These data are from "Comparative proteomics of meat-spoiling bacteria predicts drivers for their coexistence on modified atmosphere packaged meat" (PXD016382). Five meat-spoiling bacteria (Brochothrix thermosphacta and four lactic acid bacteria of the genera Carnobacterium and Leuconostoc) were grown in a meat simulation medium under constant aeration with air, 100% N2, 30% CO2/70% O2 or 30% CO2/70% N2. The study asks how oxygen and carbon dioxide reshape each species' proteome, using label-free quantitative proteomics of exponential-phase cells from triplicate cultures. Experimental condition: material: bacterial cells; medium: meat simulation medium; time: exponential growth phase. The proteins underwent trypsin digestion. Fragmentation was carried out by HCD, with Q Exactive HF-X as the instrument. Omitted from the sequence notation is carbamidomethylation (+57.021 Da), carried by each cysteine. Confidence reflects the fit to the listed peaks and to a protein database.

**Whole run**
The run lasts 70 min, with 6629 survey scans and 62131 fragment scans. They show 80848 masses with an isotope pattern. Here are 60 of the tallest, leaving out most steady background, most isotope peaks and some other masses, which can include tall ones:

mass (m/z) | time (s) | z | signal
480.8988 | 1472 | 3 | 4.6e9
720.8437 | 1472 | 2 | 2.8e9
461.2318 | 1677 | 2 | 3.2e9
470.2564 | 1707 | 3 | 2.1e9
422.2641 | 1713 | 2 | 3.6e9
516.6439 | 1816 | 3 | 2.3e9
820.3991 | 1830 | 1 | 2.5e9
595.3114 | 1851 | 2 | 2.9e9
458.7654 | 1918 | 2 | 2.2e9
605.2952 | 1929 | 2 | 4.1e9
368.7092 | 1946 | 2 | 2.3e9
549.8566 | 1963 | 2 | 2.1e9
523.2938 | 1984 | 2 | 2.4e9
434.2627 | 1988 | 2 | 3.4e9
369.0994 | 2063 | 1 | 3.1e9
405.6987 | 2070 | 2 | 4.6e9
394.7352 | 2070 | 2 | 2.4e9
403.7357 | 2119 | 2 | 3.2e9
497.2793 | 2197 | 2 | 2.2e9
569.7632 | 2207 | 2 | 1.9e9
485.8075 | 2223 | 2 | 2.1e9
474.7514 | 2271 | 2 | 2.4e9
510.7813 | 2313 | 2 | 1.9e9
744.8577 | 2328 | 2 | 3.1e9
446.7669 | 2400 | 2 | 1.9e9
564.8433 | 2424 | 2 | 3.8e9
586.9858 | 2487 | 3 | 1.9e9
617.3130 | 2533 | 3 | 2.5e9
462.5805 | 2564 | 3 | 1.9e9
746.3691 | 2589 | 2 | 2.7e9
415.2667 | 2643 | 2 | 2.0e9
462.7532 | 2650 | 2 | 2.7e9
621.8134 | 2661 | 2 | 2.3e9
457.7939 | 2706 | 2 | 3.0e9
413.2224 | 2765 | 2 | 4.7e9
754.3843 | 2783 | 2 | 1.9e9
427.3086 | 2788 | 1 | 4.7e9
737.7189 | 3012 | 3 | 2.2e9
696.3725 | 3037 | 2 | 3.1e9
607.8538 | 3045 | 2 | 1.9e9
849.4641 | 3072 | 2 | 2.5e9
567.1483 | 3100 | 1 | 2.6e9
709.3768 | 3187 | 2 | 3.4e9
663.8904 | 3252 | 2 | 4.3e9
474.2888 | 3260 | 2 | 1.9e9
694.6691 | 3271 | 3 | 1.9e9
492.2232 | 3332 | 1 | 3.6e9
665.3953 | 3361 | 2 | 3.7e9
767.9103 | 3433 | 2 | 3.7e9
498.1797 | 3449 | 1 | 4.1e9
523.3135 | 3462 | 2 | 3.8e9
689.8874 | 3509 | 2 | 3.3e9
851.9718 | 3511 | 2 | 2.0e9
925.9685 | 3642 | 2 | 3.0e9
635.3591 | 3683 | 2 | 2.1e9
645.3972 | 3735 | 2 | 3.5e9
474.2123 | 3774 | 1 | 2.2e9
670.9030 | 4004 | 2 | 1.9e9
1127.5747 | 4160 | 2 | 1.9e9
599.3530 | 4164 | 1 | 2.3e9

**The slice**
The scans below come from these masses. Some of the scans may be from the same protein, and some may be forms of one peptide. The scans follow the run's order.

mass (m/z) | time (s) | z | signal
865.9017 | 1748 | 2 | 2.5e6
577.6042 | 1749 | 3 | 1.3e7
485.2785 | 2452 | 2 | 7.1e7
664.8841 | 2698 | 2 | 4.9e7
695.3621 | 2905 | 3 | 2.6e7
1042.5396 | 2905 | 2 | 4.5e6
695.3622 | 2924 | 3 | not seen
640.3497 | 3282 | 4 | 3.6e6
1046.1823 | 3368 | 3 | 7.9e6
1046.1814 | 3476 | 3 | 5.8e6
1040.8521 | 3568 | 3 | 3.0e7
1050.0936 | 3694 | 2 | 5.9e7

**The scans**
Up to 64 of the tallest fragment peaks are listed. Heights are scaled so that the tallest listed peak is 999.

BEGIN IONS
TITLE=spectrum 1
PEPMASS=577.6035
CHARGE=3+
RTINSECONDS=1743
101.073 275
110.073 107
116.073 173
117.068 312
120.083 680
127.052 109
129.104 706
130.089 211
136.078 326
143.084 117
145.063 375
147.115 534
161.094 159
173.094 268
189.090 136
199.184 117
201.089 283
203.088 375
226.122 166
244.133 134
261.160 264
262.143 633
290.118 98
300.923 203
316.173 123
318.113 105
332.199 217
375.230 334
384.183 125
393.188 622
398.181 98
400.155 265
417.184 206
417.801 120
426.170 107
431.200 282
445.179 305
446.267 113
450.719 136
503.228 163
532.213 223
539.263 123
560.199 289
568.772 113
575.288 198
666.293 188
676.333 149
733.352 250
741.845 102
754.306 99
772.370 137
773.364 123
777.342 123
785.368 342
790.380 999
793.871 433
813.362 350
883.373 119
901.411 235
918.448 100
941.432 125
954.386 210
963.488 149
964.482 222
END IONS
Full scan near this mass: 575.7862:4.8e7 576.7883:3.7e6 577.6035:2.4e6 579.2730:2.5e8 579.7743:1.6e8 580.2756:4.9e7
Assignments:
101.073	Imm-Q
117.068	a2
120.083	Imm-F
127.052	b2-18
129.104	y1-18
130.089	y1-17
136.078	Imm-Y
145.063	b2
147.115	y1
173.094	int EA-28
201.089	int EA
244.133	y2-17
261.160	y2
332.199	y3
398.181	b7-18^2
450.719	y9-18^2
503.228	b5
575.288	y5
666.293	b6
676.333	y6
733.352	y7
741.845	y13-17^2
772.370	y8-18
785.368	y14-17^2
790.380	y8
793.871	y14^2
813.362	b7
901.411	y9-17
918.448	y9
941.432	b8
Best hit: GSSDRYFQGGTNEANK (very strong)
Source protein: Inosine-5'-monophosphate dehydrogenase (guaB, A0AAW9K2J8)

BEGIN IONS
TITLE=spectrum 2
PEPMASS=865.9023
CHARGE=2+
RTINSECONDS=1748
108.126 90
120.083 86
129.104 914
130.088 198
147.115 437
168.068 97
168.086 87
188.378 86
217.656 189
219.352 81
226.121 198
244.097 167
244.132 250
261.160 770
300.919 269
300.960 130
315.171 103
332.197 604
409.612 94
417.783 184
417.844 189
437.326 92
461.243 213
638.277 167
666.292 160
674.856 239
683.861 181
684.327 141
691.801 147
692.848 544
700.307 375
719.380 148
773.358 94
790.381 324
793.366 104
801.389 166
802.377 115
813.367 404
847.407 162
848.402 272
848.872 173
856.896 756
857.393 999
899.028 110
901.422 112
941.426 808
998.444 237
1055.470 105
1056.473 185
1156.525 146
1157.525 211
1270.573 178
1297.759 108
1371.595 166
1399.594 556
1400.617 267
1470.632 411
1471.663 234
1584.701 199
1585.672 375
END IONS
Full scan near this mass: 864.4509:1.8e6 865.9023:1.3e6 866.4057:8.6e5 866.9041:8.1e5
The same neutral mass as scan 1, at another charge and at about the same time. Recurring here: scan 1's b6, b7, b8, y1, y2, y3 and y8.
Assignments:
120.083	Imm-F
129.104	y1-18
130.088	y1-17
147.115	y1
244.097	int NE
244.132	y2-17
261.160	y2
315.171	y3-17
332.197	y3
461.243	y4
666.292	b6
684.327	y12-17^2
691.801	b13-17^2
692.848	y12^2
700.307	b13^2
773.358	y8-17
790.381	y8
813.367	b7
856.896	precursor-18^2
857.393	precursor-17^2
901.422	y9-17
941.426	b8
998.444	b9
1055.470	b10
1156.525	b11
1270.573	b12
1399.594	b13
1470.632	b14
1584.701	b15
Best hit: GSSDRYFQGGTNEANK (very strong)
Source protein: Inosine-5'-monophosphate dehydrogenase (guaB, A0AAW9K2J8)

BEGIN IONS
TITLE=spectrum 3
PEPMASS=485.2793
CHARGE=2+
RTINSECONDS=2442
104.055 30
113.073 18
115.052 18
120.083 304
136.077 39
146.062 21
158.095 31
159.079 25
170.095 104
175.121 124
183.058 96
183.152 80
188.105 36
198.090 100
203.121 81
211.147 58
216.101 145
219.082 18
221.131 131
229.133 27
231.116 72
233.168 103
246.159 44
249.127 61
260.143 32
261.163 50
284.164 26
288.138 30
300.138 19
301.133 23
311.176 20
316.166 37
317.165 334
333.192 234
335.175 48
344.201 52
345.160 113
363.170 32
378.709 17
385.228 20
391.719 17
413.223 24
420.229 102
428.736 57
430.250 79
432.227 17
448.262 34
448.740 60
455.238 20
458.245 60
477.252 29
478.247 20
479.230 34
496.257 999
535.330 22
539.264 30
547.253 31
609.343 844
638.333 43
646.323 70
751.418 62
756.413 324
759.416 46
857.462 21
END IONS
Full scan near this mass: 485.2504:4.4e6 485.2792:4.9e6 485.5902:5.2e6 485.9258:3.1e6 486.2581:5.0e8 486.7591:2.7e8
Assignments:
158.095	y1-17
175.121	y1
183.152	a2
211.147	b2
428.736	y8^2
432.227	y4
547.253	y5
646.323	y6
759.416	y7
Best hit: LPIVDAEGR (strong)
Source protein: Inosine-5'-monophosphate dehydrogenase (guaB, A0AAW9K2J8)
Probable co-eluting peptide: GGTFLYSAR (2+), giving b2 115.052, b3 216.101, y2 246.159, y3 333.192, b4 363.170, y4 496.257, y5 609.343, y6 756.413, y7 857.462

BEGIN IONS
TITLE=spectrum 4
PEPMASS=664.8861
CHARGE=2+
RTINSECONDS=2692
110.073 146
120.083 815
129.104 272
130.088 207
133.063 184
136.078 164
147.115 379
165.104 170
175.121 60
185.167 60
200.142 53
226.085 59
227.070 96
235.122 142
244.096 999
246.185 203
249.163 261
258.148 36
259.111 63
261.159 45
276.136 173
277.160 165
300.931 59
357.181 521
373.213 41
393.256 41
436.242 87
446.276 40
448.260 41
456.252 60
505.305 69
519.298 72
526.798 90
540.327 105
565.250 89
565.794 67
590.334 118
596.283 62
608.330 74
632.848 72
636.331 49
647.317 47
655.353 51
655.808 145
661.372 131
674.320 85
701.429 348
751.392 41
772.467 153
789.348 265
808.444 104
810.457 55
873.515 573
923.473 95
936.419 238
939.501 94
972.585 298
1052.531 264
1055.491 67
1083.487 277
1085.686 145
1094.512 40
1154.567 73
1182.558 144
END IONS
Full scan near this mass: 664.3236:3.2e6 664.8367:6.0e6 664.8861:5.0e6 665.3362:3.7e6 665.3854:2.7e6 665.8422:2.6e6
Assignments:
129.104	y1-18
130.088	y1-17
147.115	y1
226.085	b2-18
227.070	b2-17
244.096	b2
258.148	int VGT
357.181	b3
456.252	b4
505.305	y5
701.429	y7
772.467	y8
873.515	y9
972.585	y10
1052.531	b11-17
Best hit: DQLVTAPVGTSLK (very strong)
Source protein: Inosine-5'-monophosphate dehydrogenase (guaB, A0AAW9K2J8)
Probable co-eluting peptide: FQEDFAAAATTR (2+), giving y1 175.121, b2 276.136, y4 448.260, y5 519.298, y6 590.334, y7 661.372, y8 808.444, y9 923.473

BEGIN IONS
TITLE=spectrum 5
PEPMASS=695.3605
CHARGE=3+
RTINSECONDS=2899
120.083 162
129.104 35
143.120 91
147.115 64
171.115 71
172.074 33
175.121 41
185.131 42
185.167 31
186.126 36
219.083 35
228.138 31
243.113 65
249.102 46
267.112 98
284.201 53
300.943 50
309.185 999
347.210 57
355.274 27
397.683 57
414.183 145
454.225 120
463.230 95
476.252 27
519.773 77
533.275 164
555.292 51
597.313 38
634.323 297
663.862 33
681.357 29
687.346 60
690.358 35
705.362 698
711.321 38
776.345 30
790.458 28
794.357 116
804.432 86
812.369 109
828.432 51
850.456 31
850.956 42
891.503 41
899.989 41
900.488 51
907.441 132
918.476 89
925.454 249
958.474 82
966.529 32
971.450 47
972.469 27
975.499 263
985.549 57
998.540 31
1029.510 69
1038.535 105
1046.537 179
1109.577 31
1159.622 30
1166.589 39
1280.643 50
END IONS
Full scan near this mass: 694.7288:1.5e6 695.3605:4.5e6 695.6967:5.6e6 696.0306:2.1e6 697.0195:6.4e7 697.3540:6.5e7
Assignments:
120.083	Imm-F
143.120	int VA-28
171.115	int VA
172.074	int GN
175.121	y1
185.131	int IA
243.113	int AGN
249.102	b2-18
267.112	b2
347.210	y3
397.683	b7-18^2
414.183	b3
454.225	b8-18^2
463.230	b8^2
476.252	y4
519.773	b9^2
533.275	y5
555.292	b10^2
634.323	y6
681.357	b13-18^2
687.346	y7-18
690.358	b13^2
705.362	y7
711.321	b6
794.357	b7-18
804.432	y8
812.369	b7
900.488	y18-18^2
907.441	b8-18
918.476	y9
925.454	b8
958.474	y10-17
975.499	y10
1029.510	y11-17
1038.535	b9
1046.537	y11
1109.577	b10
1159.622	y12
1166.589	b11
1280.643	b12
Best hit: EHFPEATLIAGNVATGEATR (very strong)
Source protein: Inosine-5'-monophosphate dehydrogenase (guaB, A0AAW9K2J8)

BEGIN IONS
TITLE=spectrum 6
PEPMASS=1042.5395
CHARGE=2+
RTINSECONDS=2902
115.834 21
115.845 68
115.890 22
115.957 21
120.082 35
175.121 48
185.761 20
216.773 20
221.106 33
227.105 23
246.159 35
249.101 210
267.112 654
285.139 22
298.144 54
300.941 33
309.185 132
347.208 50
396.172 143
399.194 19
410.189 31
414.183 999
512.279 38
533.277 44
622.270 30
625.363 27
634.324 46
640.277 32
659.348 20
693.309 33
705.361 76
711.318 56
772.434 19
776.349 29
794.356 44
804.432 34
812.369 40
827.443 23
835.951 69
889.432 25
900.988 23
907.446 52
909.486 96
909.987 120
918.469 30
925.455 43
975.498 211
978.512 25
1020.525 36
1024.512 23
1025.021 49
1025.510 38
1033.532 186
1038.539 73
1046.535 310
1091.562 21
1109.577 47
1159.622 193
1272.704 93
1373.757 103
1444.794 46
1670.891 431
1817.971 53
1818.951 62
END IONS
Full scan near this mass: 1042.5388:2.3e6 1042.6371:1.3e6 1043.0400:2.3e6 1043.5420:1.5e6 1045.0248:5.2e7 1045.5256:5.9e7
Same neutral mass as scan 5, in a different charge state and at about the same time. Shared peaks include scan 5's y5, y6, y7, y8, y9, y10, y11 and y12.
Assignments:
120.082	Imm-F
175.121	y1
227.105	int PE
249.101	b2-18
267.112	b2
285.139	int HF
298.144	int PEA
347.208	y3
396.172	b3-18
399.194	int PEAT
414.183	b3
512.279	int PEATL
533.277	y5
622.270	b5-18
625.363	int PEATLI
634.324	y6
640.277	b5
693.309	b6-18
705.361	y7
711.318	b6
794.356	b7-18
804.432	y8
812.369	b7
827.443	y17-17^2
835.951	y17^2
907.446	b8-18
909.486	y18^2
909.987	y18^2 iso1
918.469	y9
925.455	b8
975.498	y10
1020.525	b9-18
1033.532	precursor-18^2
1038.539	b9
1046.535	y11
1091.562	b10-18
1109.577	b10
1159.622	y12
1272.704	y13
1373.757	y14
1444.794	y15
1670.891	y17
1817.971	y18
Best hit: EHFPEATLIAGNVATGEATR (very strong)
Source protein: Inosine-5'-monophosphate dehydrogenase (guaB, A0AAW9K2J8)

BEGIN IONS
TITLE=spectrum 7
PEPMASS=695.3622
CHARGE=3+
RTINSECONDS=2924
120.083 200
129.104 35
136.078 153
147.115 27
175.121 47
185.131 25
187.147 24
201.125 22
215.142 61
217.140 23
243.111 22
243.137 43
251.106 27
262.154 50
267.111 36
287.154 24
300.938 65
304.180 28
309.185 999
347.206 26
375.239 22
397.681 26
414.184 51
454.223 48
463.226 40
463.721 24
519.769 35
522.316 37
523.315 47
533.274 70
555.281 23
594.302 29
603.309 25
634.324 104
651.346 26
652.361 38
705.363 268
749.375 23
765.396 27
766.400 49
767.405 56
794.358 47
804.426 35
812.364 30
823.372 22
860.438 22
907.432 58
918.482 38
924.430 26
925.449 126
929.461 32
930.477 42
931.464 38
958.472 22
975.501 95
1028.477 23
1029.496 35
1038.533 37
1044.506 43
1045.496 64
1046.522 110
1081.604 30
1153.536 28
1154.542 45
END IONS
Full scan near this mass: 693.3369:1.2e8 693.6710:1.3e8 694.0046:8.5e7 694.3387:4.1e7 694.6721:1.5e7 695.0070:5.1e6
Same neutral mass as scan 6, at another charge and at about the same time. Shared peaks include scan 6's y3, y5, y6, y7, y8, y9, y10 and y11.
Assignments:
120.083	Imm-F
175.121	y1
243.111	int AGN
267.111	b2
347.206	y3
397.681	b7-18^2
414.184	b3
454.223	b8-18^2
463.226	b8^2
519.769	b9^2
533.274	y5
555.281	b10^2
634.324	y6
705.363	y7
767.405	b15-18^2
794.358	b7-18
804.426	y8
812.364	b7
860.438	b17-18^2
907.432	b8-18
918.482	y9
925.449	b8
958.472	y10-17
975.501	y10
1029.496	y11-17
1038.533	b9
1046.522	y11
Best hit: EHFPEATLIAGNVATGEATR (very strong)
Source protein: Inosine-5'-monophosphate dehydrogenase (guaB, A0AAW9K2J8)

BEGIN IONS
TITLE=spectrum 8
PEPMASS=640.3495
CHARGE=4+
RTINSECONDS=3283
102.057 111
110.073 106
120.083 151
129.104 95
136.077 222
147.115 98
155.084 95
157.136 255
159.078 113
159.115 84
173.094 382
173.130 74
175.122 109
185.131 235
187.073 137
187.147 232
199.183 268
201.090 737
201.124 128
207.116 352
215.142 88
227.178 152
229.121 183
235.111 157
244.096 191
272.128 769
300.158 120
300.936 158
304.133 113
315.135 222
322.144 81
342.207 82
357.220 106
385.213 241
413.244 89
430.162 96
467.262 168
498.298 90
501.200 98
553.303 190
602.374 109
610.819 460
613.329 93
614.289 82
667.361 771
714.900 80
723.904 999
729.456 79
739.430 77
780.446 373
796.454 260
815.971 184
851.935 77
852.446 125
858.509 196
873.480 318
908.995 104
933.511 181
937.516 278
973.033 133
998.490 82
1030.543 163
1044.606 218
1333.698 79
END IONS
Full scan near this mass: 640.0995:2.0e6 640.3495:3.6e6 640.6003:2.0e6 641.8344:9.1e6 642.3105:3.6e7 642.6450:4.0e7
Assignments:
102.057	Imm-E
110.073	Imm-H
157.136	int AL-28
159.078	int SA
173.094	a2
175.122	y1
185.131	int AL
187.073	int DA
199.183	int LL-28
201.090	b2
201.124	int LD-28
227.178	int LL
229.121	int LD
244.096	int DAG
272.128	b3
300.158	int LDA
315.135	int DAGA
342.207	int LLD
357.220	a4
385.213	b4
413.244	int ALLD
467.262	y9^2
498.298	b5
553.303	y11^2
602.374	y6
610.819	y12^2
613.329	b6
667.361	y13^2
714.900	y14-18^2
723.904	y14^2
739.430	y7
780.446	y15^2
796.454	y8
815.971	y16^2
873.480	y17^2
908.995	y18^2
933.511	y9
937.516	y19^2
973.033	y20^2
998.490	b11
1030.543	y21^2
Best hit: AEALLDAGADAIIIDTAHGHSAGVIR isolated at M+1 (very strong)
Source protein: Inosine-5'-monophosphate dehydrogenase (guaB, A0AAW9K2J8)

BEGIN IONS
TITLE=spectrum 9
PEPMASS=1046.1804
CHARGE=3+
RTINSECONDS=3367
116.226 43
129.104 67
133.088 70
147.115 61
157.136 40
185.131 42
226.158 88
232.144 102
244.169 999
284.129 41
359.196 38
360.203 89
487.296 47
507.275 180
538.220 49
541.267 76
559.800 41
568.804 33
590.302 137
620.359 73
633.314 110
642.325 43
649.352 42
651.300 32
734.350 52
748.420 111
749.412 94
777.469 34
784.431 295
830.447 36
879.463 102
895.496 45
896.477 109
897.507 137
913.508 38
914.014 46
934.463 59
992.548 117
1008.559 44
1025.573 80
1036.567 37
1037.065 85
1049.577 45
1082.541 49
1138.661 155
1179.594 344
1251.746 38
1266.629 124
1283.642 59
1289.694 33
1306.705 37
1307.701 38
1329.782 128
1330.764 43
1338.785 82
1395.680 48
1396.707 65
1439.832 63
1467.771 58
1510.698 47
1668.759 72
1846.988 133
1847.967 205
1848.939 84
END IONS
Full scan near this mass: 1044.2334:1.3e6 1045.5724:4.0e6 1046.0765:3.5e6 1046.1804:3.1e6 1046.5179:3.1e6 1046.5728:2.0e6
Assignments:
157.136	a2
185.131	b2
232.144	y2
284.129	int PGE
360.203	y3
507.275	y4
559.800	b13-18^2
568.804	b13^2
590.302	y10^2
620.359	y5
633.314	b14-18^2
642.325	b14^2
649.352	b8
748.420	b9
879.463	b10
896.477	y7
992.548	b11
1049.577	b12
1082.541	y9
1179.594	y10
1266.629	y11
1283.642	b14
1395.680	y12
1467.771	b16
1510.698	y13
1668.759	y15
Best hit: AIAAGGHAVMLGSM(ox)LAGTDESPGEFEIFQGR isolated at M+1 (very strong)
Source protein: Inosine-5'-monophosphate dehydrogenase (guaB, A0AAW9K2J8)

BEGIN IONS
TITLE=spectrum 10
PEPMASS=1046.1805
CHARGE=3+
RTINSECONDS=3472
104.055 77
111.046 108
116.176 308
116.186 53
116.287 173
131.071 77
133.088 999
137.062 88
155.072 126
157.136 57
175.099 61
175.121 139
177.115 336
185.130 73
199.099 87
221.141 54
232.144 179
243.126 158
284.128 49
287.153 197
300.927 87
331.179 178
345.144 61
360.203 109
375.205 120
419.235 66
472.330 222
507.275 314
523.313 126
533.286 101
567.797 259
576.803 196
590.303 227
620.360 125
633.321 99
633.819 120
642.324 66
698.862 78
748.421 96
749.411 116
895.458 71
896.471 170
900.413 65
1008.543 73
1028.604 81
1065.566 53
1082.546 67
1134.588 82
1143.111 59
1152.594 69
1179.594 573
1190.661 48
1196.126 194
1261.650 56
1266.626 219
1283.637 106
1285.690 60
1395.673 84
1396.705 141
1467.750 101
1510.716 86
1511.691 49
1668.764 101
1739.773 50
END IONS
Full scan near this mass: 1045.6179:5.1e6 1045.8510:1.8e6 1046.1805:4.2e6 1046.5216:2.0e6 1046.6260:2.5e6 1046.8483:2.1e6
Assignments:
104.055	Imm-M
157.136	a2
175.121	y1
185.130	b2
232.144	y2
284.128	int PGE
345.144	int AGTD
360.203	y3
375.205	y6^2
507.275	y4
533.286	b12^2
567.797	b13-18^2
576.803	b13^2
590.303	y10^2
620.360	y5
633.321	b14-18^2
633.819	y11^2
642.324	b14^2
698.862	b15^2
748.421	b9
749.411	y6
895.458	b10
896.471	y7
1008.543	b11
1065.566	b12
1082.546	y9
1134.588	b13-18
1152.594	b13
1179.594	y10
1266.626	y11
1283.637	b14
1395.673	y12
1668.764	y15
Best hit: AIAAGGHAVM(ox)LGSMLAGTDESPGEFEIFQGR isolated at M+1 (very strong)
Source protein: Inosine-5'-monophosphate dehydrogenase (guaB, A0AAW9K2J8)

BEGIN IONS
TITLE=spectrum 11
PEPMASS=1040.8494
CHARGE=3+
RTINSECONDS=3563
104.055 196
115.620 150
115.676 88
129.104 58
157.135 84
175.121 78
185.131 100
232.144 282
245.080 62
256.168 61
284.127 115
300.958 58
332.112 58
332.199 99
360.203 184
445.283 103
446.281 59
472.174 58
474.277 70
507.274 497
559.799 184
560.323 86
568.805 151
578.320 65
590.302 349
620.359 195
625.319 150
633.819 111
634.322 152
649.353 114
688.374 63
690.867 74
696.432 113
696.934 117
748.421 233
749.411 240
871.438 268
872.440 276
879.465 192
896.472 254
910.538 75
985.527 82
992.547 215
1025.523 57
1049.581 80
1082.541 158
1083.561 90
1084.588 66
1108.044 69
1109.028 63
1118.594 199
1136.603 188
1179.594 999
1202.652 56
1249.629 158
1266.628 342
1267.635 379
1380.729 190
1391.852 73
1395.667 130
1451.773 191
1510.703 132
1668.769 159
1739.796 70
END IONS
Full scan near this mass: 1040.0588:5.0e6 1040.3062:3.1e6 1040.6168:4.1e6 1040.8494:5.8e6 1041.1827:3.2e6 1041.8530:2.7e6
Assignments:
104.055	Imm-M
157.135	a2
175.121	y1
185.131	b2
232.144	y2
245.080	int DE
256.168	b3
284.127	int PGE
332.112	int DES
360.203	y3
507.274	y4
559.799	b13-18^2
568.805	b13^2
590.302	y10^2
620.359	y5
625.319	b14-18^2
633.819	y11^2
634.322	b14^2
649.353	b8
690.867	b15^2
748.421	b9
749.411	y6
879.465	b10
896.472	y7
992.547	b11
1025.523	y8
1049.581	b12
1082.541	y9
1118.594	b13-18
1136.603	b13
1179.594	y10
1249.629	b14-18
1266.628	y11
1267.635	b14
1380.729	b15
1395.667	y12
1451.773	b16
1510.703	y13
1668.769	y15
1739.796	y16
Best hit: AIAAGGHAVMLGSMLAGTDESPGEFEIFQGR isolated at M+1 (very strong)
Source protein: Inosine-5'-monophosphate dehydrogenase (guaB, A0AAW9K2J8)

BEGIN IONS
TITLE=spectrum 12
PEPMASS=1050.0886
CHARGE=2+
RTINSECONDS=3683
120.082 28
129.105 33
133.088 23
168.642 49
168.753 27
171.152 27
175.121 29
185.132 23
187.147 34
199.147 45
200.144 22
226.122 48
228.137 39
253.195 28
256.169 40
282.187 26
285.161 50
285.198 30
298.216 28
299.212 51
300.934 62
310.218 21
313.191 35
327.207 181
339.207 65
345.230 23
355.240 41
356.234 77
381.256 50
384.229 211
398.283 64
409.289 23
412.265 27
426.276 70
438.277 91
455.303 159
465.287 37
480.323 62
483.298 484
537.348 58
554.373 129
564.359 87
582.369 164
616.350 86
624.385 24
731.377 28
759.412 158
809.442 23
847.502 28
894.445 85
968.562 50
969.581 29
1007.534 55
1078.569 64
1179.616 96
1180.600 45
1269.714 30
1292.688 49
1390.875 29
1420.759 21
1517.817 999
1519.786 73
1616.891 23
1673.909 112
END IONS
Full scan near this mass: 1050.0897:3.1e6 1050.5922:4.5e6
Assignments:
171.152	a2
175.121	y1
185.132	int AI
199.147	b2
226.122	int PQ
228.137	int VAG
256.169	int VGV
285.161	int AGVG
299.212	a4
313.191	int GVGV
327.207	b4
339.207	int PQL
345.230	y3
398.283	a5
426.276	b5
438.277	int VPQL
455.303	a6
465.287	b6-18
483.298	b6
554.373	a7
564.359	b7-18
582.369	b7
616.350	y6
624.385	int PQLTAI
731.377	y7
759.412	y14^2
894.445	y8
1007.534	y9
1078.569	y10
1179.616	y11
1420.759	y13
1517.817	y14
1616.891	y15
1673.909	y16
Best hit: VVAGVGVPQLTAIYDAAEVAR (very strong)
Source protein: Inosine-5'-monophosphate dehydrogenase (guaB, A0AAW9K2J8)

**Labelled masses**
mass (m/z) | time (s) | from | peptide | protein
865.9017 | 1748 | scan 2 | GSSDRYFQGGTNEANK | guaB
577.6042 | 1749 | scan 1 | GSSDRYFQGGTNEANK | guaB
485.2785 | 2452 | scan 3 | LPIVDAEGR | guaB
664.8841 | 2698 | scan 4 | DQLVTAPVGTSLK | guaB
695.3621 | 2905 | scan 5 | EHFPEATLIAGNVATGEATR | guaB
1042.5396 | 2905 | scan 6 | EHFPEATLIAGNVATGEATR | guaB
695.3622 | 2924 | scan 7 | EHFPEATLIAGNVATGEATR | guaB
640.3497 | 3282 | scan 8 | AEALLDAGADAIIIDTAHGHSAGVIR isolated at M+1 | guaB
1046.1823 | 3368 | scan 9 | AIAAGGHAVMLGSM(ox)LAGTDESPGEFEIFQGR isolated at M+1 | guaB
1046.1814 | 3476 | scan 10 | AIAAGGHAVM(ox)LGSMLAGTDESPGEFEIFQGR isolated at M+1 | guaB
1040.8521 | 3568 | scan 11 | AIAAGGHAVMLGSMLAGTDESPGEFEIFQGR isolated at M+1 | guaB
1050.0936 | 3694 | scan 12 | VVAGVGVPQLTAIYDAAEVAR | guaB

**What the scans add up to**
- Scans 1, 2, 3, 4, 5, 6, 7, 8, 9, 10, 11 and 12: 7 peptides of Inosine-5'-monophosphate dehydrogenase (guaB, A0AAW9K2J8). These scans cover residues 162-174, 188-196, 239-264, 271-290, 314-334, 355-385 and 402-417 of its 493 residues.